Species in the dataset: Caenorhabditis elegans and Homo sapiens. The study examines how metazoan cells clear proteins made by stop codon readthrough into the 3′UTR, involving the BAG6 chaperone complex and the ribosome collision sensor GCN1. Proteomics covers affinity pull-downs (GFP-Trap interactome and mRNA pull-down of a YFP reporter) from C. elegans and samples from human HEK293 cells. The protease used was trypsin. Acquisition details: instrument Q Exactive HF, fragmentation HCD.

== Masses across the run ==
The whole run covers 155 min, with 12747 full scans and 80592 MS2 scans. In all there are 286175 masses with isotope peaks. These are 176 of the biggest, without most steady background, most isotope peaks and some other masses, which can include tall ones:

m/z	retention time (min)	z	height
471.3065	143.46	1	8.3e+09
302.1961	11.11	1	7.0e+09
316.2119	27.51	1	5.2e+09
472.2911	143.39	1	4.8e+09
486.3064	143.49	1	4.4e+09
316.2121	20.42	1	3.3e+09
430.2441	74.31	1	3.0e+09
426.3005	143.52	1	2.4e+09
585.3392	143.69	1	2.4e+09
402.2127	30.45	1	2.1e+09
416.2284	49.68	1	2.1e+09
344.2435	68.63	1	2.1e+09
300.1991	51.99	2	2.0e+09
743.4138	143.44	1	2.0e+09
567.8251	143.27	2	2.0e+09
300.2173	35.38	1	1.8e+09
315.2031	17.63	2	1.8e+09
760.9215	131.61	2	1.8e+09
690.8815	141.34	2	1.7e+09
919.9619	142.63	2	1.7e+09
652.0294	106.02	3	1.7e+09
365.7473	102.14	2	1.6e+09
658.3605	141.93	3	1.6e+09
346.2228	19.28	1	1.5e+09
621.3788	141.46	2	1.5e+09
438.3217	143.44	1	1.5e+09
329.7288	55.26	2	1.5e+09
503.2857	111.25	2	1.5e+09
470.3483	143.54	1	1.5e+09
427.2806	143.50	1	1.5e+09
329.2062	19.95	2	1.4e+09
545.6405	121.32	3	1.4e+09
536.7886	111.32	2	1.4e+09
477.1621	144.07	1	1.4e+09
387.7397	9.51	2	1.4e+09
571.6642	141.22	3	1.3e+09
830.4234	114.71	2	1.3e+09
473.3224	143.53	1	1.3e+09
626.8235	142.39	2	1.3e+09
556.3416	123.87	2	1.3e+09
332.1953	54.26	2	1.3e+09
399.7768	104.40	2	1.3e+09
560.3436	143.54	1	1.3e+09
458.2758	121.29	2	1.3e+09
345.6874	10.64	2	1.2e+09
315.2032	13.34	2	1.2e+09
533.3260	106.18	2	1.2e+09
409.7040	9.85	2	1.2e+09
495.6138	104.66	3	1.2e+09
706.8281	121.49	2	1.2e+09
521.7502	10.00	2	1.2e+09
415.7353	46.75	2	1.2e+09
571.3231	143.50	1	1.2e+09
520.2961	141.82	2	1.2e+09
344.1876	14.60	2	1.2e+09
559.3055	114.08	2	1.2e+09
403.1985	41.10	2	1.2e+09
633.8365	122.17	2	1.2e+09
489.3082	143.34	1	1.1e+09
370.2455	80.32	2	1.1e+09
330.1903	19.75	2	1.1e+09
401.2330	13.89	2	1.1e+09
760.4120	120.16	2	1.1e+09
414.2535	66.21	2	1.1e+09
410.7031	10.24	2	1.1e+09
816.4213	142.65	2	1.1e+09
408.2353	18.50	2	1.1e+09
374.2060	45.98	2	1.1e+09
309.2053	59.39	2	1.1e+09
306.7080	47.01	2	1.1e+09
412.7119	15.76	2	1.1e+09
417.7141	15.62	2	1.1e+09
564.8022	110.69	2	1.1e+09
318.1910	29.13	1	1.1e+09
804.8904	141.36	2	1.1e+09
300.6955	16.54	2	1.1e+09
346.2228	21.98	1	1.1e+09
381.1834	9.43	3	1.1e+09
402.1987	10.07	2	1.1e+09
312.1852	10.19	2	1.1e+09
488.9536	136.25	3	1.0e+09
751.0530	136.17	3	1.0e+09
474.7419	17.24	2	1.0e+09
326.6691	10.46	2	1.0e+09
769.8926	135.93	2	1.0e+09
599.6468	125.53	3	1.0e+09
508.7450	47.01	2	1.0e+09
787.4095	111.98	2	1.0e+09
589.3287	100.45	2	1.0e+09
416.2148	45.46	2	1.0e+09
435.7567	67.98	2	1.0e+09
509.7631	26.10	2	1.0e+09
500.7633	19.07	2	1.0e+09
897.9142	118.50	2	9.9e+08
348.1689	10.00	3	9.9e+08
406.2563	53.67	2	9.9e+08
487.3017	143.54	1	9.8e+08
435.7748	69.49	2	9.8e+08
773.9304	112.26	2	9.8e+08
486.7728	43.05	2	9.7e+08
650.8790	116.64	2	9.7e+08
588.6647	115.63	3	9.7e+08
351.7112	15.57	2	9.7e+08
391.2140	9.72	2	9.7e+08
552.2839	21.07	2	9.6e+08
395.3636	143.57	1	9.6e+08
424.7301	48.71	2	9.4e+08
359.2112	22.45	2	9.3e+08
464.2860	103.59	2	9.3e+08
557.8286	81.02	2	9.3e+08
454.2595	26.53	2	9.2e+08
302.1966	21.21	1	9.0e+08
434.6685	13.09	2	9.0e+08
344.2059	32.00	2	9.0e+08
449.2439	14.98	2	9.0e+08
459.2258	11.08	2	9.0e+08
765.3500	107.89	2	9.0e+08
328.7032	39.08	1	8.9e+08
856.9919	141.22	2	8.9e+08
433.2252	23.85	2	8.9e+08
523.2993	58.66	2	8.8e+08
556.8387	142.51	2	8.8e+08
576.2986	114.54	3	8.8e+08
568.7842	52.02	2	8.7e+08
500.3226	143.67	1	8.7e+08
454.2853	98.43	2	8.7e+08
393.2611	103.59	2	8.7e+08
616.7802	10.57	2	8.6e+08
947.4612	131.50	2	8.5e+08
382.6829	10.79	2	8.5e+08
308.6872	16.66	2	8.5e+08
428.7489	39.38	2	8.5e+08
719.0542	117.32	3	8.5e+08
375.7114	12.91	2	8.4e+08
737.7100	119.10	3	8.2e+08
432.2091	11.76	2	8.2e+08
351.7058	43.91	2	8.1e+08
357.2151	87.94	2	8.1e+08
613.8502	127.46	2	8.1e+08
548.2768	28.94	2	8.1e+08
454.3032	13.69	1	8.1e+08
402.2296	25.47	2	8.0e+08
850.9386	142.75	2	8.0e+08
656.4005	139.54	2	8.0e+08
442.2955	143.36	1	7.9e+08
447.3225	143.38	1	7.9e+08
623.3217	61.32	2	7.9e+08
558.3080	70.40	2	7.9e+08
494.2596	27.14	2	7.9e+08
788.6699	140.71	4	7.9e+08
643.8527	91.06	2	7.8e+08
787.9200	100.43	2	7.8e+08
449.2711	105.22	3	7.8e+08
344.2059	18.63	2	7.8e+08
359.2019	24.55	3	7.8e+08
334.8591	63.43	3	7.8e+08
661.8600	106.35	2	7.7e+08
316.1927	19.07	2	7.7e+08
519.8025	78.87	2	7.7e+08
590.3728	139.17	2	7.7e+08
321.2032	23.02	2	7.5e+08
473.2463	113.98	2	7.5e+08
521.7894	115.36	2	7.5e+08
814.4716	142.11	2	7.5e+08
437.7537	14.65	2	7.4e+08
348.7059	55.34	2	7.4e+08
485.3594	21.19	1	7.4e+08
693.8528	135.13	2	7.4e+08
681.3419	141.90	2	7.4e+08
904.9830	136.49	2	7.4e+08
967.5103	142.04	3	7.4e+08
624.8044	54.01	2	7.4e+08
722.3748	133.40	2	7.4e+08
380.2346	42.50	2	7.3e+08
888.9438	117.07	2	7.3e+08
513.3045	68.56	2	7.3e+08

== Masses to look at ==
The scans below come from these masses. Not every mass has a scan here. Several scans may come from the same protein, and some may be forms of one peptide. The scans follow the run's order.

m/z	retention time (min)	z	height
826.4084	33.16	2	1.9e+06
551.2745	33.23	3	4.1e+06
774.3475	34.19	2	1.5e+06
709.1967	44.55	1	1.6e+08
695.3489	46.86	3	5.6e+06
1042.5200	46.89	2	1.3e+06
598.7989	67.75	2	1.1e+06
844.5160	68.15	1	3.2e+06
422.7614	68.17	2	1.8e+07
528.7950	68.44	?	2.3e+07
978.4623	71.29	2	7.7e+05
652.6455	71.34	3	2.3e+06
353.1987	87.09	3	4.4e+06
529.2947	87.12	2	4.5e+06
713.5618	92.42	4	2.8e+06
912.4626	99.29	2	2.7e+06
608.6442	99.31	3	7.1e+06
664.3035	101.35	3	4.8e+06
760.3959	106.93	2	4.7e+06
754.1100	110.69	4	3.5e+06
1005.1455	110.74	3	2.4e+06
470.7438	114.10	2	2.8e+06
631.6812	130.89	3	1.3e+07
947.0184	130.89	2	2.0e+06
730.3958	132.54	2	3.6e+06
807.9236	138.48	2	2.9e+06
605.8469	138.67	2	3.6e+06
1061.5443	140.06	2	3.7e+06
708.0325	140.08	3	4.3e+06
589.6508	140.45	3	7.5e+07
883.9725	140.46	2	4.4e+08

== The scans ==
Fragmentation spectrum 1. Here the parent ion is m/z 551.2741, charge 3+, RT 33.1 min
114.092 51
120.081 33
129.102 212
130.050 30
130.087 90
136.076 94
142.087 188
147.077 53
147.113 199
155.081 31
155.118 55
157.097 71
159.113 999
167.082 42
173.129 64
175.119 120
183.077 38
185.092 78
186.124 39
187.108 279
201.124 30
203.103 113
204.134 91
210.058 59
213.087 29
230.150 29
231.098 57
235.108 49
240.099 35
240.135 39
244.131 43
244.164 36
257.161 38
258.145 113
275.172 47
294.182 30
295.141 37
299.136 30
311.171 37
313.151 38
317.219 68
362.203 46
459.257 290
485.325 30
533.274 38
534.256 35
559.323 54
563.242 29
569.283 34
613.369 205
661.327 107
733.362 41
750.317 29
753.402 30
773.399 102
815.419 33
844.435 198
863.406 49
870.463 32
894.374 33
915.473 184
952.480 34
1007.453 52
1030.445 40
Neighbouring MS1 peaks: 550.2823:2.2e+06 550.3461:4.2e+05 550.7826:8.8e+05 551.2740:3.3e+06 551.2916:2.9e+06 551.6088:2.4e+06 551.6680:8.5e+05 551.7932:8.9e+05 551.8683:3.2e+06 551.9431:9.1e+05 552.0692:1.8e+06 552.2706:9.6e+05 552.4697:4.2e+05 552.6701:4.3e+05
First choice: SVGSPSNAHNEIPSQK
ID confidence: high, 99%
Annotation:
147.113	y1
275.172	y2
362.203	y3
459.257	y4
815.419	y7
952.480	y8
569.283	y10^2
661.327	y12^2
733.362	y14^2
187.108	b2
244.131	b3
129.102	y1-18
130.087	y1-17
257.161	y2-18
258.145	y2-17
313.151	b4-18
159.113	a2
157.097	int(VG)
167.082	int(SP-18)
185.092	int(SP)
299.136	int(PSN)

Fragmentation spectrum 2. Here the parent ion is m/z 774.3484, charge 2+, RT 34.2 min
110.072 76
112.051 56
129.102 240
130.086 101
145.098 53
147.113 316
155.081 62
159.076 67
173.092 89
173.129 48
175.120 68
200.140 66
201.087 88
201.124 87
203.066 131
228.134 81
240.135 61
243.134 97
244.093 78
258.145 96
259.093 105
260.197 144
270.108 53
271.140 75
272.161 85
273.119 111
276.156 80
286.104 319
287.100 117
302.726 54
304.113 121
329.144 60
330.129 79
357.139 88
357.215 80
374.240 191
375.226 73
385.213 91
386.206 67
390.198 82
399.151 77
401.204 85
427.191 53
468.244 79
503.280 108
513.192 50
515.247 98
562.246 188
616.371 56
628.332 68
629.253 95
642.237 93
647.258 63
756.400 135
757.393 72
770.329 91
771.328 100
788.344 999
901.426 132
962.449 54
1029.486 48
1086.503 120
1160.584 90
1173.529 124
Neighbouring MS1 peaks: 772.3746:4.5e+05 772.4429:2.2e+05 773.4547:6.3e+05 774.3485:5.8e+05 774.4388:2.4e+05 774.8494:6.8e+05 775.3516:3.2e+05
First choice: SDTASGGAIPEGDNEK
ID confidence: high, 99%
Annotation:
147.113	y1
276.156	y2
390.198	y3
562.246	y5
788.344	y7
901.426	y8
1029.486	y10
515.247	y10^2
1086.503	y11
1173.529	y12
203.066	b2
304.113	b3
647.258	b8
129.102	y1-18
130.086	y1-17
258.145	y2-18
770.329	y7-18
286.104	b3-18
357.139	b4-18
629.253	b8-18
145.098	int(TA-28)
155.081	int(TA-18)
159.076	int(AS)
173.092	int(TA)
244.093	int(NE)
273.119	int(ASGG)
287.100	int(GDN)
399.151	int(PEGD)
513.192	int(PEGDN)
642.237	int(PEGDNE)

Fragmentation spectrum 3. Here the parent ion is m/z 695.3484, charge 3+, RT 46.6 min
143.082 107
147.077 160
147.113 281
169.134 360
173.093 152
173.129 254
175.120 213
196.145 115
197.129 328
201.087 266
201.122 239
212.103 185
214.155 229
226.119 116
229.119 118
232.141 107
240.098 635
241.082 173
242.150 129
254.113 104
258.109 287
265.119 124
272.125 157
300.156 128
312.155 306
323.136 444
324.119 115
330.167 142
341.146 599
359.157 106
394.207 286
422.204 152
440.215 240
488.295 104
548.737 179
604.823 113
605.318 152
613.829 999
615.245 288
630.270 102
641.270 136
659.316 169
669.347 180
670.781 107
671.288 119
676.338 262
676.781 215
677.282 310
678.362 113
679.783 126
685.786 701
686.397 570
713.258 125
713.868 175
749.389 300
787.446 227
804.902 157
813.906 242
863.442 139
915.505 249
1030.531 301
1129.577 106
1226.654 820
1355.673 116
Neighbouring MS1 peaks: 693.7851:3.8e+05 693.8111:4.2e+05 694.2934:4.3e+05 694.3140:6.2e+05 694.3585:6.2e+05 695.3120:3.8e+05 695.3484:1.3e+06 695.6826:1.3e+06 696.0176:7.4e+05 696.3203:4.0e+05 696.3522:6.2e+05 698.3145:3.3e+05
First choice: EQTVEAAEPVDQTPTGQRK
ID confidence: high, 99%
Annotation:
147.113	y1
488.295	y4
686.397	y6
787.446	y7
915.505	y8
1030.531	y9
1226.654	y11
613.829	y11^2
713.868	y13^2
749.389	y14^2
813.906	y15^2
863.442	y16^2
258.109	b2
359.157	b3
604.823	y11-18^2
605.318	y11-17^2
669.347	y12-18^2
804.902	y15-18^2
240.098	b2-18
241.082	b2-17
341.146	b3-18
440.215	b4-18
641.270	b6-17
143.082	int(AA)
169.134	int(PV-28)
173.093	int(EA-28)
173.129	int(TV-28)
197.129	int(PV)
201.087	int(EA)
201.122	int(TV)
229.119	int(VE)
254.113	int(EAA-18)
272.125	int(EAA)
300.156	int(VEA)
312.155	int(PVD)
330.167	int(TVE)

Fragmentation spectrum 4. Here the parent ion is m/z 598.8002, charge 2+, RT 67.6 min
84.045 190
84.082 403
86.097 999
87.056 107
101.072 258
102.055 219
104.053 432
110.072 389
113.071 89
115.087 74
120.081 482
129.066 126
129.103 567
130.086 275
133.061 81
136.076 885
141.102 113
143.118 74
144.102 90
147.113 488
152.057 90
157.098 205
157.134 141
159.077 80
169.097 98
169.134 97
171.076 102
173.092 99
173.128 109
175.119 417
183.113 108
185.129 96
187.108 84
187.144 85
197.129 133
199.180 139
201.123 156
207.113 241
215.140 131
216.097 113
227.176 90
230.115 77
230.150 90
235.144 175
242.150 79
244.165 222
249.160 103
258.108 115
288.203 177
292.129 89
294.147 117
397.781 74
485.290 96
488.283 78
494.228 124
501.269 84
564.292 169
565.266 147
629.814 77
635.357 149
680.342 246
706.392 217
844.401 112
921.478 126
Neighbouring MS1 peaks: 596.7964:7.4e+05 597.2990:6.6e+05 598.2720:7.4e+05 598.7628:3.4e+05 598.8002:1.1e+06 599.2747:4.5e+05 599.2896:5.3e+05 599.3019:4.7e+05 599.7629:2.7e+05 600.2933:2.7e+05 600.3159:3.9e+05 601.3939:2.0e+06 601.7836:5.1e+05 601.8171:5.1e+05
First choice: SSTSQAFAEIR
ID confidence: high, 99%
Annotation:
175.119	y1
288.203	y2
488.283	y4
635.357	y5
706.392	y6
921.478	y8
258.108	b3-18
84.045	Imm-E-18
86.097	Imm-L/I
101.072	Imm-Q
102.055	Imm-E
120.081	Imm-F

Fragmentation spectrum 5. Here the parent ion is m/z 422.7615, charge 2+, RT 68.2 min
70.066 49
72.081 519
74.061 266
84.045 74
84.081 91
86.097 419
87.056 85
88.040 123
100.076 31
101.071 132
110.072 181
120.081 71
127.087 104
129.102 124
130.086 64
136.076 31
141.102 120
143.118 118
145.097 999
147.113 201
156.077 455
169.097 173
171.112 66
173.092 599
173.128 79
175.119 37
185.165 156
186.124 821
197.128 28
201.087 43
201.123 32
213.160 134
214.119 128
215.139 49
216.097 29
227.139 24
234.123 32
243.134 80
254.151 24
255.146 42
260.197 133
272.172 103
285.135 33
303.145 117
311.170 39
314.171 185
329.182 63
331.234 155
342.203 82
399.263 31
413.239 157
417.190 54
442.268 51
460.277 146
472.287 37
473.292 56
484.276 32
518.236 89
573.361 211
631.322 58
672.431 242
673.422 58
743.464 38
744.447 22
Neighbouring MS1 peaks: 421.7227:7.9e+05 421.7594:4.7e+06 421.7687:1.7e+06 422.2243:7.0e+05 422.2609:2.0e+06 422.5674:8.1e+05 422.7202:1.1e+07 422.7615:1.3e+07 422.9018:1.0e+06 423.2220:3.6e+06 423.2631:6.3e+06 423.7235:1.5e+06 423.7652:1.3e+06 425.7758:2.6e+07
First choice: TAVIEALK
ID confidence: high, 99%
Annotation:
147.113	y1
260.197	y2
331.234	y3
460.277	y4
573.361	y5
672.431	y6
743.464	y7
173.092	b2
129.102	y1-18
130.086	y1-17
442.268	y4-18
254.151	b3-18
74.061	a1
145.097	a2
143.118	int(AV-28)
171.112	int(AV)
185.165	int(VI-28)
201.087	int(EA)
213.160	int(VI)
215.139	int(IE-28)
243.134	int(IE)
314.171	int(IEA)
342.203	int(VIE)
413.239	int(AVIE)
72.081	Imm-V
84.045	Imm-E-18
84.081	Imm-K-17
86.097	Imm-L/I

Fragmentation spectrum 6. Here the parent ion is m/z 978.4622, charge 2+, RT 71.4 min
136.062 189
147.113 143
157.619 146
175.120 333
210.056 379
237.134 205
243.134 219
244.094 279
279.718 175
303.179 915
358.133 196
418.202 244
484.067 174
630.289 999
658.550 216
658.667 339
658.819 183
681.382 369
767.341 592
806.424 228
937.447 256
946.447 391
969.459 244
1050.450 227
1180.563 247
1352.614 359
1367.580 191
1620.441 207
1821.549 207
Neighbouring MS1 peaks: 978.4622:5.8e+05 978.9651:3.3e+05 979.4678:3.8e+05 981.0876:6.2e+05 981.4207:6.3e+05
First choice: IETM[+15.9949]LGDSGVAVHPDDQR
ID confidence: high, 99%
Annotation:
175.120	y1
303.179	y2
418.202	y3
630.289	y5
767.341	y6
937.447	y8
1180.563	y11
1352.614	y13
243.134	b2
969.459	prec-18^2
237.134	int(VH)
244.094	int(DQ)

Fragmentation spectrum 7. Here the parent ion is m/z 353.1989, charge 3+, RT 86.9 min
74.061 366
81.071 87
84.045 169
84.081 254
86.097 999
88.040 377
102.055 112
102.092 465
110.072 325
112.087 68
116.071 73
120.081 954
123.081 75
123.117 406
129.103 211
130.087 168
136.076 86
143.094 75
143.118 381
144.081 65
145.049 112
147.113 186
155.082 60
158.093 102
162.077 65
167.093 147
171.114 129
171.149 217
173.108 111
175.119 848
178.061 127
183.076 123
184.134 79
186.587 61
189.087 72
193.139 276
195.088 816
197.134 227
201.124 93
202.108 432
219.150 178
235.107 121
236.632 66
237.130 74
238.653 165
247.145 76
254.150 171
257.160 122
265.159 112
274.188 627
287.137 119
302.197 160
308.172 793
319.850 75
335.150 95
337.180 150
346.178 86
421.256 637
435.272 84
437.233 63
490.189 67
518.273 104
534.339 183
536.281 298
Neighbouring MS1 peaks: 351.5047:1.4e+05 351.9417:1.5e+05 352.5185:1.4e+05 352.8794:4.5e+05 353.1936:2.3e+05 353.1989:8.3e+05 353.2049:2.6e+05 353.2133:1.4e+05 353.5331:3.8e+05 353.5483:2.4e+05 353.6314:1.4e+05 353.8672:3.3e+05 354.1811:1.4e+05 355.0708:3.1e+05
First choice: GHLLTDFVR
ID confidence: high, 99%
Annotation:
175.119	y1
274.188	y2
536.281	y4
195.088	b2
308.172	b3
421.256	b4
158.093	y1-17
257.160	y2-17
518.273	y4-18
167.093	a2
219.150	int(FV-28)
247.145	int(FV)
74.061	Imm-T
86.097	Imm-L/I
88.040	Imm-D
110.072	Imm-H
112.087	Imm-R-17
120.081	Imm-F

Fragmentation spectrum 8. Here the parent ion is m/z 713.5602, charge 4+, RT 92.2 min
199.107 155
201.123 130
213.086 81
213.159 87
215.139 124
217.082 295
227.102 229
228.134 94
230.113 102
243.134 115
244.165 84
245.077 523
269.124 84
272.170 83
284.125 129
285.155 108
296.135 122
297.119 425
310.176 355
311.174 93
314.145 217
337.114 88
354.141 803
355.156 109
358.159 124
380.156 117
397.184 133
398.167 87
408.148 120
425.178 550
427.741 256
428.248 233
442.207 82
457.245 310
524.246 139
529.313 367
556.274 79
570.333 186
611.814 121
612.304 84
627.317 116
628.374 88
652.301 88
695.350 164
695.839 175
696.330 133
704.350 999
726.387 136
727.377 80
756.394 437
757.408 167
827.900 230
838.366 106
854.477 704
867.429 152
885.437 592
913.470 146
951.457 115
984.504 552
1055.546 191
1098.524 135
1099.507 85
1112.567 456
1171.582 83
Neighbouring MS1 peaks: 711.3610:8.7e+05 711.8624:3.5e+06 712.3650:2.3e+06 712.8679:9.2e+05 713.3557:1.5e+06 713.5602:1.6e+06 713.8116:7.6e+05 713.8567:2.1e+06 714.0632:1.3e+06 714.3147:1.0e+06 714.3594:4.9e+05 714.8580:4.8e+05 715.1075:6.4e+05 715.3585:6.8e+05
First choice: no reliable match

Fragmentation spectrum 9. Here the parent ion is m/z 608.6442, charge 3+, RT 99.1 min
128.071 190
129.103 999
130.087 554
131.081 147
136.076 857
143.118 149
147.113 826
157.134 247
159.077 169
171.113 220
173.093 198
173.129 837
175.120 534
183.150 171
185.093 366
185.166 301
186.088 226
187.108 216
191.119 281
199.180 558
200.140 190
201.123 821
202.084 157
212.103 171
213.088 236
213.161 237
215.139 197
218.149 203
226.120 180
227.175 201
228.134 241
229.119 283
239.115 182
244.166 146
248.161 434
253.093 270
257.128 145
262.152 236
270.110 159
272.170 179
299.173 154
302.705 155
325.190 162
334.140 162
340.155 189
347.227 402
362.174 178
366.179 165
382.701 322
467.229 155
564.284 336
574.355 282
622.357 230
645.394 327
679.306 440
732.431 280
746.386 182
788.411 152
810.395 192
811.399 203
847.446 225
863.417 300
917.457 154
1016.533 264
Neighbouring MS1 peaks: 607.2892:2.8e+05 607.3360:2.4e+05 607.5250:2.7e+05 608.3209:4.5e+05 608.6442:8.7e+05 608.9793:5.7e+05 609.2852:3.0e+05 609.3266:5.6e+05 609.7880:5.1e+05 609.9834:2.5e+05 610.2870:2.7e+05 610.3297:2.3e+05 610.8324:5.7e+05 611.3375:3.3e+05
First choice: DPTIHDIANDSANIVTK
ID confidence: high, 99%
Annotation:
147.113	y1
248.161	y2
347.227	y3
574.355	y5
645.394	y6
732.431	y7
847.446	y8
213.088	b2
564.284	b5
679.306	b6
340.155	b6^2
863.417	b8
129.103	y1-18
130.087	y1-17
185.093	a2
299.173	int(IAN)
366.179	int(IHD)
467.229	int(TIHD)

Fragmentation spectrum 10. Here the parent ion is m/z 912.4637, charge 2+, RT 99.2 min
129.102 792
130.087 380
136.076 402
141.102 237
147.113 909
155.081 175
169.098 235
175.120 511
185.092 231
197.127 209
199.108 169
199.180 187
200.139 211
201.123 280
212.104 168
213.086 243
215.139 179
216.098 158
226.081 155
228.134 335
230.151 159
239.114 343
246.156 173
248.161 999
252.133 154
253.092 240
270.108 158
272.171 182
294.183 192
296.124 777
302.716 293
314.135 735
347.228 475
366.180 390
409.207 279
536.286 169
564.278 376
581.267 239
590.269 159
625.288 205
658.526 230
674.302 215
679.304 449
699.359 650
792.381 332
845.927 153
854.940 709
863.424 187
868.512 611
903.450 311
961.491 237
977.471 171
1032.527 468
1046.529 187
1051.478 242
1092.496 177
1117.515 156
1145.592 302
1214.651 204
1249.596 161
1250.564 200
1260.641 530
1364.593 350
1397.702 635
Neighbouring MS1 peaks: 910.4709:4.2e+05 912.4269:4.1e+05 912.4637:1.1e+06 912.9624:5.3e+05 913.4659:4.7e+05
The same neutral mass as scan 9, at another charge and at about the same time. Shared peaks include that scan's b2, b5, b6, b8, y1, y2 and y3.
First choice: DPTIHDIANDSANIVTK
ID confidence: high, 99%
Annotation:
147.113	y1
248.161	y2
347.228	y3
961.491	y9
1032.527	y10
1260.641	y12
1397.702	y13
699.359	y13^2
854.940	y16^2
213.086	b2
314.135	b3
564.278	b5
679.304	b6
792.381	b7
863.424	b8
977.471	b9
1092.496	b10
590.269	b11^2
1250.564	b12
1364.593	b13
129.102	y1-18
130.087	y1-17
230.151	y2-18
296.124	b3-18
409.207	b4-18
581.267	b11-18^2
674.302	b13-17^2
185.092	a2
536.286	a5
903.450	prec-18^2
197.127	int(TI-18)
199.108	int(PT)
200.139	int(NI-28)
201.123	int(VT)
215.139	int(TI)
228.134	int(NI)
253.092	int(HD)
366.180	int(IHD)

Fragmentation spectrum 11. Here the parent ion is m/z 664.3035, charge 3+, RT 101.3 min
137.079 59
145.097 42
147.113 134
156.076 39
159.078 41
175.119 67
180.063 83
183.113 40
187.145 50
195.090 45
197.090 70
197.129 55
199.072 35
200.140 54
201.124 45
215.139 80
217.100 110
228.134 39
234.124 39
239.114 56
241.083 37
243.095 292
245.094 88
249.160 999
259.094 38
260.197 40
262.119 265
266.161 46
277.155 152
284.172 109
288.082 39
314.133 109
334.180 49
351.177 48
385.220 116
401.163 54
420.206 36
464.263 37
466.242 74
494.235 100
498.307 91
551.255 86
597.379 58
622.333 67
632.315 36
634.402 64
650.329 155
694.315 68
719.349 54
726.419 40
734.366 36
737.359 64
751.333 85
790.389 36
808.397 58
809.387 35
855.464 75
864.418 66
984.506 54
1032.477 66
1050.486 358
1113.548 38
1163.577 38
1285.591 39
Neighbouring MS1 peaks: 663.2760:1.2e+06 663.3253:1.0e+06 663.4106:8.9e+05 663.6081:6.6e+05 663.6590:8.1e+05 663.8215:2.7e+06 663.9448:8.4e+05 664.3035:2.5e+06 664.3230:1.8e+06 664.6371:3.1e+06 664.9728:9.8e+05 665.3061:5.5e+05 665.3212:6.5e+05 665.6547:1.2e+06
First choice: FNLTDDGDEEEEVLTHK
ID confidence: high, 99%
Annotation:
147.113	y1
284.172	y2
385.220	y3
498.307	y4
597.379	y5
726.419	y6
855.464	y7
984.506	y8
1113.548	y9
1285.591	y11
262.119	b2
266.161	y2-18
245.094	b2-17
234.124	a2
288.082	int(DDG)

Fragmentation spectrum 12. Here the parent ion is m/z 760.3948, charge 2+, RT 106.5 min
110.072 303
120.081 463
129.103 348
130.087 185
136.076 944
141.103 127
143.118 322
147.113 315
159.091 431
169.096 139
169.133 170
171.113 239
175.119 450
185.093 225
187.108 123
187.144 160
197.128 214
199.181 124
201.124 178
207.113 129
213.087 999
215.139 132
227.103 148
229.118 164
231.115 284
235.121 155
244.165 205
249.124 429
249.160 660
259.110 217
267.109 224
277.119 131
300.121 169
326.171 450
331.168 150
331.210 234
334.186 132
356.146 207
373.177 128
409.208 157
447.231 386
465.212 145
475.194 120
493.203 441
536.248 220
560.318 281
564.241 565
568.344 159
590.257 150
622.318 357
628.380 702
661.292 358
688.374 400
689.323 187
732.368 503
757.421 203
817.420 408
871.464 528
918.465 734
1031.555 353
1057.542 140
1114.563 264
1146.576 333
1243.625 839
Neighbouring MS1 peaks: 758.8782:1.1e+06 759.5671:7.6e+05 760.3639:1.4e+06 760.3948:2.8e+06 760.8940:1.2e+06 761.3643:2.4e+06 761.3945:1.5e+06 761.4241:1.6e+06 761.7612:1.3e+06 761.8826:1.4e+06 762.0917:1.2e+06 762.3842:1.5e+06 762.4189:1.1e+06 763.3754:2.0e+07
First choice: LYPDLTEQISNAR
ID confidence: high, 99%
Annotation:
175.119	y1
447.231	y4
560.318	y5
688.374	y6
817.420	y7
409.208	y7^2
918.465	y8
1031.555	y9
1146.576	y10
1243.625	y11
622.318	y11^2
249.160	a2
326.171	int(PDL)
136.076	Imm-Y

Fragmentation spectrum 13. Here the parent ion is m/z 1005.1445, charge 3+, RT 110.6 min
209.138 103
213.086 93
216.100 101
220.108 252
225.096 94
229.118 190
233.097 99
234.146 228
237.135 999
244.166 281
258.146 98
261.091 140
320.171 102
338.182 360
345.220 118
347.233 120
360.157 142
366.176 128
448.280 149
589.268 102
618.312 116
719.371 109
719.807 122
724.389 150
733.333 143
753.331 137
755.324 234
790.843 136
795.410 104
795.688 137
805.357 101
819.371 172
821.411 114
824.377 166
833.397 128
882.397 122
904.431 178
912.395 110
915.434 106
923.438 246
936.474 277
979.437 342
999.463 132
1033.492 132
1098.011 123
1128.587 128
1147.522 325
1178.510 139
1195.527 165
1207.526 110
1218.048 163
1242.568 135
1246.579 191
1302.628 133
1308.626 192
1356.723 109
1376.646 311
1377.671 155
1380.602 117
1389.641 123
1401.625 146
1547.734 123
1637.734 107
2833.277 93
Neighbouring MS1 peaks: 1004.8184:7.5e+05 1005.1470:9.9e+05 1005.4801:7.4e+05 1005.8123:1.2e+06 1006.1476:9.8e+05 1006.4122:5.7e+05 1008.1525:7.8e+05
First choice: VHTLQC[+57.0215]QFLDSHGNPQNTPDFETLSK
ID confidence: fairly high, 90%
Annotation:
234.146	y2
347.233	y3
448.280	y4
724.389	y6
936.474	y8
1376.646	y12
1547.734	y14
1218.048	y21^2
237.135	b2
338.182	b3
1637.734	b14
819.371	b14^2
821.411	y7-18
320.171	b3-18
923.438	b16-17^2
209.138	a2
999.463	prec-17^3
360.157	int(PDF)

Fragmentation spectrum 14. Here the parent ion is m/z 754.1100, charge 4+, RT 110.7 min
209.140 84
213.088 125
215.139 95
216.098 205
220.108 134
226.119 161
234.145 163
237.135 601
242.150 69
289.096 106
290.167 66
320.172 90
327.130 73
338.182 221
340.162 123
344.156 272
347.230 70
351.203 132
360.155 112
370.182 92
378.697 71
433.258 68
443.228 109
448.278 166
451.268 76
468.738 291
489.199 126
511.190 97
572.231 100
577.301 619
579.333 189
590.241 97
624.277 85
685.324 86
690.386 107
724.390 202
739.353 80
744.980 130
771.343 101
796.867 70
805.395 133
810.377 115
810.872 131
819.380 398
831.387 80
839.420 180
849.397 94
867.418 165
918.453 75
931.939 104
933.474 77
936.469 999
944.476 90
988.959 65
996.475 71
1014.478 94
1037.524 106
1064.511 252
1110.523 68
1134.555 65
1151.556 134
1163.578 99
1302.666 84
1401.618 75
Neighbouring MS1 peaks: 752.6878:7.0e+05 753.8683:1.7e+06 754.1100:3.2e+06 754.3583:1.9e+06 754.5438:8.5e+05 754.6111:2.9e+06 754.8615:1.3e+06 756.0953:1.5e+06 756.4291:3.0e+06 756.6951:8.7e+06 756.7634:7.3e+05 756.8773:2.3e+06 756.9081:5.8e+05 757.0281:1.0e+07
Same neutral mass as scan 13, in a different charge state and at about the same time. The peaks in common include scan 13's b2, b3, b14^2, y2, y3, y4, y6 and y8.
First choice: VHTLQC[+57.0215]QFLDSHGNPQNTPDFETLSK
ID confidence: high, 99%
Annotation:
234.145	y2
347.230	y3
448.278	y4
724.390	y6
839.420	y7
936.469	y8
468.738	y8^2
1037.524	y9
1151.556	y10
237.135	b2
338.182	b3
451.268	b4
579.333	b5
290.167	b5^2
739.353	b6
370.182	b6^2
867.418	b7
1014.478	b8
819.380	b14^2
931.939	b16^2
988.959	b17^2
918.453	y8-18
320.172	b3-18
433.258	b4-18
996.475	b8-18
810.377	b14-18^2
810.872	b14-17^2
209.140	a2
213.088	int(PD)
215.139	int(TL)
216.098	int(NT)
226.119	int(PQ)
242.150	int(LQ)
289.096	int(QC[+57.0215])
340.162	int(NPQ)
344.156	int(QNT)
360.155	int(PDF)
489.199	int(PDFE)

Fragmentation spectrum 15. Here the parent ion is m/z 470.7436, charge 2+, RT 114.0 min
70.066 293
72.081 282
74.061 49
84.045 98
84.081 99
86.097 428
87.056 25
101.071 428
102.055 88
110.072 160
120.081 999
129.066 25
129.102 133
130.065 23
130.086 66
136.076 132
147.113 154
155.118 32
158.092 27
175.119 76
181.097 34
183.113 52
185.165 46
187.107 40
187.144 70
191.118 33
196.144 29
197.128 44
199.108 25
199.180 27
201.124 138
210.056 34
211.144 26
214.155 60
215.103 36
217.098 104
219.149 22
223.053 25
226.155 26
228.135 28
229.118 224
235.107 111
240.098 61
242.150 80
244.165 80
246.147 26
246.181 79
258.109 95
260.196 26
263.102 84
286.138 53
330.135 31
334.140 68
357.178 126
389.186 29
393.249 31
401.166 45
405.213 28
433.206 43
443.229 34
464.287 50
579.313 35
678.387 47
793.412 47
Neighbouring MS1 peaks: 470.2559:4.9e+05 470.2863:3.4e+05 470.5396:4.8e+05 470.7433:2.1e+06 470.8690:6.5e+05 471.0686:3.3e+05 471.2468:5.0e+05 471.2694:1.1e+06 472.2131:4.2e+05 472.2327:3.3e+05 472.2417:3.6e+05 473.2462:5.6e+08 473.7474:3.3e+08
First choice: FDVDAFVK
ID confidence: high, 99%
Annotation:
147.113	y1
246.181	y2
393.249	y3
464.287	y4
579.313	y5
678.387	y6
793.412	y7
263.102	b2
129.102	y1-18
130.086	y1-17
235.107	a2
286.138	int(VDA)
334.140	int(DAF)
401.166	int(DVDA)
433.206	int(VDAF)
72.081	Imm-V
84.081	Imm-K-17
120.081	Imm-F

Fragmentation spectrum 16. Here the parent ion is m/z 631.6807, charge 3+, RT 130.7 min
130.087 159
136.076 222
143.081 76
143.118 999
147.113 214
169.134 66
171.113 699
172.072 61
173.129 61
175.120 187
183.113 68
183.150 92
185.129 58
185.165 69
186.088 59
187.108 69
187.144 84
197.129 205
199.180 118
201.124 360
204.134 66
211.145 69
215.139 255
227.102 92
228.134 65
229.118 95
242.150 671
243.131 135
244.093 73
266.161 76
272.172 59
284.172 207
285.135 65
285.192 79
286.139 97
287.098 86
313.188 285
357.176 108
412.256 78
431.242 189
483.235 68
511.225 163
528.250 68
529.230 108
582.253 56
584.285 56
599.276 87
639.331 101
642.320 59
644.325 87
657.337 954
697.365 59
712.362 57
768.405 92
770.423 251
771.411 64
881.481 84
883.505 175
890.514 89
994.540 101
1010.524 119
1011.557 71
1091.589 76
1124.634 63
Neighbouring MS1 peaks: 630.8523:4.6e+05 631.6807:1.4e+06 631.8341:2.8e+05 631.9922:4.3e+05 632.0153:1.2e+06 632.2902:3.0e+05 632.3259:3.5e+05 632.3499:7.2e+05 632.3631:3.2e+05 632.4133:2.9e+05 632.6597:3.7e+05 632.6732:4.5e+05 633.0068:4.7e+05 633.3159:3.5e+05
First choice: AVAAVANGDLQIIPEFHK
ID confidence: high, 99%
Annotation:
147.113	y1
284.172	y2
431.242	y3
657.337	y5
770.423	y6
883.505	y7
1011.557	y8
171.113	b2
242.150	b3
313.188	b4
412.256	b5
1010.524	b11
130.087	y1-17
266.161	y2-18
639.331	y5-18
994.540	y8-17
697.365	y12-17^2
143.118	a2
285.192	a4
143.081	int(AA)
172.072	int(NG)
183.150	int(IP-28)
186.088	int(AN)
201.124	int(DL-28)
211.145	int(IP)
227.102	int(PE)
229.118	int(DL)
285.135	int(FH)
286.139	int(GDL)
287.098	int(NGD)
357.176	int(DLQ)

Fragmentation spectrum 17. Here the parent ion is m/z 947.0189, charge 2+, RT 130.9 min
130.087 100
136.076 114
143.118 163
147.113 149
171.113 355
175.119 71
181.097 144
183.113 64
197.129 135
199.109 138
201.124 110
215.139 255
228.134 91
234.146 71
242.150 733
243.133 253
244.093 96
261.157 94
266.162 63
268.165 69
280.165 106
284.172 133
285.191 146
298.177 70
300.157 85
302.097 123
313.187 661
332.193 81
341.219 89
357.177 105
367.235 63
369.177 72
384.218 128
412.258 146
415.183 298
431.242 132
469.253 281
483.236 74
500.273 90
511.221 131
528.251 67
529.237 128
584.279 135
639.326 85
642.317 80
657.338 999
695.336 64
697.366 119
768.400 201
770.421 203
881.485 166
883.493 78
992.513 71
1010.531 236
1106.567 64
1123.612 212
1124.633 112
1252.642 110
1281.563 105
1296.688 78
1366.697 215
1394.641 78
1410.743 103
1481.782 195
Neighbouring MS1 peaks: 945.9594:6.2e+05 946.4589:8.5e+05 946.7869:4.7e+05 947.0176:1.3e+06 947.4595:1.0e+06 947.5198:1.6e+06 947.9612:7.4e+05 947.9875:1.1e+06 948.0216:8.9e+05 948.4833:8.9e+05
The same neutral mass as scan 16, in a different charge state and at about the same time. Recurring here: scan 16's b5, b11, y1, y2, y3, y5, y6 and y7.
First choice: AVAAVANGDLQIIPEFHK
ID confidence: high, 99%
Annotation:
147.113	y1
284.172	y2
431.242	y3
657.338	y5
770.421	y6
883.493	y7
1124.633	y9
1296.688	y11
1410.743	y12
1481.782	y13
171.113	b2
242.150	b3
313.187	b4
412.258	b5
1010.531	b11
1123.612	b12
130.087	y1-17
266.162	y2-18
639.326	y5-18
697.366	y12-17^2
992.513	b11-18
143.118	a2
285.191	a4
341.219	int(VAAV)
357.177	int(DLQ)
Probably mixed in: LEGDINELEIALDHANK [z=2] - b2 243.133, y2 261.157, b3 300.157, y3 332.193, b4 415.183, y4 469.253, y5 584.279, y7 768.400, y8 881.485, y12 1366.697

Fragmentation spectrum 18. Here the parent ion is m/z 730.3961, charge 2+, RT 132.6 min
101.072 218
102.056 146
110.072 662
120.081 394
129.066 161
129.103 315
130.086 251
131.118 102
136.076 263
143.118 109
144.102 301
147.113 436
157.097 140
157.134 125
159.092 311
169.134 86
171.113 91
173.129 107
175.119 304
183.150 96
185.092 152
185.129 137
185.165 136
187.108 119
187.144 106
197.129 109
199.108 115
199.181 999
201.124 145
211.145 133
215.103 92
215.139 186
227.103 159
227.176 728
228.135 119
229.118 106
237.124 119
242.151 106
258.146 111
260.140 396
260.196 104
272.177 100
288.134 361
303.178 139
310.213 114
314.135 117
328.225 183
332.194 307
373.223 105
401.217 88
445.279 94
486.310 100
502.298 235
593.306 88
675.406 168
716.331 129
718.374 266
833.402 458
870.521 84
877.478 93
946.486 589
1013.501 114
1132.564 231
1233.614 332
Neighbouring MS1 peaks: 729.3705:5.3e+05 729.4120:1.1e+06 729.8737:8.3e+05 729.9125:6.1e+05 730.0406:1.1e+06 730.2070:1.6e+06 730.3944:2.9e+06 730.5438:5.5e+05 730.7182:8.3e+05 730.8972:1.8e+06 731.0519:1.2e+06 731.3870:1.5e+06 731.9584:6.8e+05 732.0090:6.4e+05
First choice: ILTWLDSEGLGQK
ID confidence: high, 99%
Annotation:
147.113	y1
332.194	y3
445.279	y4
502.298	y5
718.374	y7
833.402	y8
946.486	y9
1132.564	y10
1233.614	y11
227.176	b2
328.225	b3
129.103	y1-18
130.086	y1-17
258.146	y2-17
310.213	b3-18
199.181	a2
143.118	int(GL-28)
171.113	int(GL)
187.144	int(LT-28)
197.129	int(LT-18)
201.124	int(LD-28)
215.139	int(LT)
228.135	int(GLG)
229.118	int(LD)
260.140	int(TW-28)
288.134	int(TW)
401.217	int(LTW)
101.072	Imm-Q
102.056	Imm-E
159.092	Imm-W

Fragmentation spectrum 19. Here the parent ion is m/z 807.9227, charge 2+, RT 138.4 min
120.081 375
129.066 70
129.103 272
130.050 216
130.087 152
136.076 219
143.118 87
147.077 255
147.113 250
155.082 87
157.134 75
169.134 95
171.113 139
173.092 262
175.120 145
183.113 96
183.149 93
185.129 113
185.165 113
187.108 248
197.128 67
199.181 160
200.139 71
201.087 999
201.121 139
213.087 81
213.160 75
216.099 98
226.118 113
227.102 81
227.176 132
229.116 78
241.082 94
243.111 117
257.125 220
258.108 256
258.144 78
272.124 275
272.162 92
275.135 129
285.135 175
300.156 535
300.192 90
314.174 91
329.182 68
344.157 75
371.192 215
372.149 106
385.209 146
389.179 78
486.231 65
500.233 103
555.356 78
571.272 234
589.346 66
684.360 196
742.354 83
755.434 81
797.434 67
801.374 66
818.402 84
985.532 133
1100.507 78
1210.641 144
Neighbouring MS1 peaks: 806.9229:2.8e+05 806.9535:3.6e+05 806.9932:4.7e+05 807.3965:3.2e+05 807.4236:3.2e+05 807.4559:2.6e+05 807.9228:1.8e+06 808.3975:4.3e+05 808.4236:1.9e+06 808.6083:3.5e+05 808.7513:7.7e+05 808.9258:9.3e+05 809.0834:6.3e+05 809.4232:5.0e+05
First choice: AEVAEALIK[+58.0055]AATNQQ
ID confidence: medium, 70%
Runners-up: something else - very low, 30%
Annotation:
147.077	y1
275.135	y2
389.179	y3
818.402	y7
201.087	b2
300.156	b3
371.192	b4
500.233	b5
571.272	b6
684.360	b7
797.434	b8
129.066	y1-18
130.050	y1-17
257.125	y2-18
258.108	y2-17
372.149	y3-17
801.374	y7-17
173.092	a2
272.162	a3
272.124	int(AEA)
314.174	int(EAL)
329.182	int(K[+58.0055]AA)
344.157	int(TNQ)
385.209	int(AEAL)

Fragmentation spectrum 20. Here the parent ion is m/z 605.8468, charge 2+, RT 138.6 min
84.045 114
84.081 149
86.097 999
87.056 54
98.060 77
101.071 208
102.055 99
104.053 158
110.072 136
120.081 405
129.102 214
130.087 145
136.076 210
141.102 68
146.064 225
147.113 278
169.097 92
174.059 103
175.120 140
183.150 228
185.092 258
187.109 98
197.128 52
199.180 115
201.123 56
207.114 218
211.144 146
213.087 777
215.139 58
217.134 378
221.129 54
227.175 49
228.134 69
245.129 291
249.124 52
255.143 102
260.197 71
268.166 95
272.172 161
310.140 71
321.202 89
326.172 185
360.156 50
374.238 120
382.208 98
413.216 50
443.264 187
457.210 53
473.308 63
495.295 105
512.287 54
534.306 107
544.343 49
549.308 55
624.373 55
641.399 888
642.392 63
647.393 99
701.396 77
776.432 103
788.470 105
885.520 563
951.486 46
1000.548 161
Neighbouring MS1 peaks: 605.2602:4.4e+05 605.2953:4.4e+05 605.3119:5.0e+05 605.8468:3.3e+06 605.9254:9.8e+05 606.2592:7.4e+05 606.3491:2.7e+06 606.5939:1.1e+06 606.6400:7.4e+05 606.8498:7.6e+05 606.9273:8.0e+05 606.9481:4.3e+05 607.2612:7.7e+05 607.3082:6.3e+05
First choice: LPDPFPAVNLK
ID confidence: high, 99%
Annotation:
147.113	y1
260.197	y2
374.238	y3
473.308	y4
544.343	y5
641.399	y6
321.202	y6^2
788.470	y7
885.520	y8
443.264	y8^2
1000.548	y9
549.308	y10^2
211.144	b2
326.172	b3
951.486	b9
129.102	y1-18
130.087	y1-17
624.373	y6-17
183.150	a2
141.102	int(PA-28)
169.097	int(PA)
185.092	int(PD-28)
213.087	int(PD)
217.134	int(PF-28)
228.134	int(NL)
245.129	int(PF)
268.166	int(PAV)
310.140	int(PDP)
360.156	int(DPF)
382.208	int(PAVN)
413.216	int(PFPA)
457.210	int(PDPF)
495.295	int(PAVNL)
512.287	int(PFPAV)
84.081	Imm-K-17
86.097	Imm-L/I
87.056	Imm-N
120.081	Imm-F

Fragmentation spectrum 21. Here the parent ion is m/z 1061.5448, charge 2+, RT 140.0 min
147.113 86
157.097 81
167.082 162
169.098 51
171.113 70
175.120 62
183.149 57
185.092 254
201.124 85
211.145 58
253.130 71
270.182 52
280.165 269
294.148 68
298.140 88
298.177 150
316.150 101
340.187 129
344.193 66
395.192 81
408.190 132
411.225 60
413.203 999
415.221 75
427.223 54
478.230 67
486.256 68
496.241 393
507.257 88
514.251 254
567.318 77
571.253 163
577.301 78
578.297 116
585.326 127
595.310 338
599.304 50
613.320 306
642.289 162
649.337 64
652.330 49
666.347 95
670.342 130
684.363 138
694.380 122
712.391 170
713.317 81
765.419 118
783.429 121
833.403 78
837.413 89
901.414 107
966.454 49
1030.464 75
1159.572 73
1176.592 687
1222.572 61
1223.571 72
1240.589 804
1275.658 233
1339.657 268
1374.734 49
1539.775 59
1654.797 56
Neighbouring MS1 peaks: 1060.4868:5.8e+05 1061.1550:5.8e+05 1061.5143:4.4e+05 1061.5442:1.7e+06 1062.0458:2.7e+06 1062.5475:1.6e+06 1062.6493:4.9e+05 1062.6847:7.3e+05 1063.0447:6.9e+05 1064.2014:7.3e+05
First choice: AVPSLDTVVPLESTAAYNM[+15.9949]K
ID confidence: high, 99%
Annotation:
147.113	y1
294.148	y2
408.190	y3
571.253	y4
642.289	y5
713.317	y6
901.414	y8
1030.464	y9
1240.589	y11
1339.657	y12
670.342	y12^2
1539.775	y14
1654.797	y15
171.113	b2
684.363	b7
783.429	b8
344.193	y3-64
507.257	y4-64
578.297	y5-64
837.413	y8-64
966.454	y9-64
1176.592	y11-64
1222.572	y11-18
1223.571	y11-17
1275.658	y12-64
1374.734	y13-64
666.347	b7-18
765.419	b8-18
280.165	int(PSL-18)
298.140	int(SLD-18)
298.177	int(PSL)
316.150	int(SLD)
340.187	int(PLE)
413.203	int(PSLD)
415.221	int(DTVV)
427.223	int(PLES)
514.251	int(PSLDT)
599.304	int(PLESTA)
613.320	int(PSLDTV)

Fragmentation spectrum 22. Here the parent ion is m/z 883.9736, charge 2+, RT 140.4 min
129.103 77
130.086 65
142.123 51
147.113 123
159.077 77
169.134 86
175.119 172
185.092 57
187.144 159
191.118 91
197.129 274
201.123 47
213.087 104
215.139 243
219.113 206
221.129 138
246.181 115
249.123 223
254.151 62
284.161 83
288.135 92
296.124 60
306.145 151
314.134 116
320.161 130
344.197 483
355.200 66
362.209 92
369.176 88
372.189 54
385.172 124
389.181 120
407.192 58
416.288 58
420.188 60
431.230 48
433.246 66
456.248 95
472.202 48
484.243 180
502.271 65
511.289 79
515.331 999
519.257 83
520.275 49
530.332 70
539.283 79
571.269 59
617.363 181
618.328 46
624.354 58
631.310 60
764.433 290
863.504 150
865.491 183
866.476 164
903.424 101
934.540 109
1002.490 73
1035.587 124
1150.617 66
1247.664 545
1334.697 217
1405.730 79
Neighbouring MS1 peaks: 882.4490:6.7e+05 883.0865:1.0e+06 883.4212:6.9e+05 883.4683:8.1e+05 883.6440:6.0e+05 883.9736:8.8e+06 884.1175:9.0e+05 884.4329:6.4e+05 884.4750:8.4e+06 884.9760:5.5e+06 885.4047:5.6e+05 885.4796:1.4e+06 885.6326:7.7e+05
First choice: LTFASPDTAVFSNAVVK
ID confidence: high, 99%
Annotation:
147.113	y1
246.181	y2
416.288	y4
530.332	y5
617.363	y6
764.433	y7
863.504	y8
934.540	y9
1035.587	y10
1150.617	y11
1247.664	y12
1334.697	y13
1405.730	y14
215.139	b2
362.209	b3
433.246	b4
520.275	b5
129.103	y1-18
130.086	y1-17
197.129	b2-18
344.197	b3-18
502.271	b5-18
187.144	a2
159.077	int(AS)
185.092	int(SP)
191.118	int(FA-28)
213.087	int(PD)
219.113	int(FA)
221.129	int(TF-28)
249.123	int(TF)
288.135	int(FAS-18)
296.124	int(PDT-18)
306.145	int(FAS)
314.134	int(PDT)
320.161	int(TFA)
372.189	int(SNAV)
385.172	int(PDTA)
407.192	int(TFAS)
420.188	int(FSNA)
484.243	int(PDTAV)
631.310	int(PDTAVF)

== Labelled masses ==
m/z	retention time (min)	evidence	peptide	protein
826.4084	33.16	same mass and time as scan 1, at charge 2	SVGSPSNAHNEIPSQK	gldi-5
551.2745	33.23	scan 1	SVGSPSNAHNEIPSQK	gldi-5
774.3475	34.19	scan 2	SDTASGGAIPEGDNEK	cyc-2.2
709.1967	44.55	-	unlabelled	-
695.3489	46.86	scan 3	EQTVEAAEPVDQTPTGQRK	glp-4
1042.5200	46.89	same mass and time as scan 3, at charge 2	EQTVEAAEPVDQTPTGQRK	glp-4
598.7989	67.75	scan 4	SSTSQAFAEIR	Prominin-like protein (Q21571)
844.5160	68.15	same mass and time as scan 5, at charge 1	TAVIEALK	glp-4
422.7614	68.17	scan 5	TAVIEALK	glp-4
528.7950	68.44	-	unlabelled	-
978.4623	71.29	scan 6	IETM[+15.9949]LGDSGVAVHPDDQR	glp-4
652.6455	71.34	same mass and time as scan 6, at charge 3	IETM[+15.9949]LGDSGVAVHPDDQR	glp-4
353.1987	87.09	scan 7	GHLLTDFVR	K02F3.2
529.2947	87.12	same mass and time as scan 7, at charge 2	GHLLTDFVR	K02F3.2
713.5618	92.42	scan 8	unlabelled	-
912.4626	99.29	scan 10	DPTIHDIANDSANIVTK	gldi-5
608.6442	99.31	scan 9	DPTIHDIANDSANIVTK	gldi-5
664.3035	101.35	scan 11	FNLTDDGDEEEEVLTHK	nol-14
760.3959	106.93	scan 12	LYPDLTEQISNAR	Torsin-1B (O02163)
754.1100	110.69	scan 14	VHTLQC[+57.0215]QFLDSHGNPQNTPDFETLSK	gldi-5
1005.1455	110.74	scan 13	VHTLQC[+57.0215]QFLDSHGNPQNTPDFETLSK	gldi-5
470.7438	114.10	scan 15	FDVDAFVK	Prominin-like protein (Q21571)
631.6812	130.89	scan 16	AVAAVANGDLQIIPEFHK	glp-4
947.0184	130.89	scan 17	AVAAVANGDLQIIPEFHK	glp-4
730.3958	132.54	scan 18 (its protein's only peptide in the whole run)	ILTWLDSEGLGQK	pssy-2 (rests on one peptide)
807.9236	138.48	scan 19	AEVAEALIK[+58.0055]AATNQQ (uncertain)	F58F12.1, if the peptide is right
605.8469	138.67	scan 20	LPDPFPAVNLK	Methyltransf_11 domain-containing protein (Q94259)
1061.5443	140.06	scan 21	AVPSLDTVVPLESTAAYNM[+15.9949]K	pccb-1
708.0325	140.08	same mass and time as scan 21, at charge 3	AVPSLDTVVPLESTAAYNM[+15.9949]K	pccb-1
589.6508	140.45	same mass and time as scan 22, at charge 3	LTFASPDTAVFSNAVVK	F58F12.1
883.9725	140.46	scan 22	LTFASPDTAVFSNAVVK	F58F12.1

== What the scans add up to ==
- Scans 1, 9, 10, 13 and 14: 3 peptides of Chondroitin proteoglycan 4 domain-containing protein (gldi-5, Q17966). These scans cover residues 19-35, 262-277 and 312-337 of its 397 residues.
- Scans 3, 5, 6, 16 and 17: 4 peptides of Valine--tRNA ligase (glp-4, Q9U1Q4). These scans cover residues 55-73, 319-336, 420-427 and 471-488 of its 1050 residues.
- Scans 4 and 15: 2 peptides of Prominin-like protein (CELE_M28.9, Q21571). These scans cover residues 207-217 and 243-250 of its 817 residues.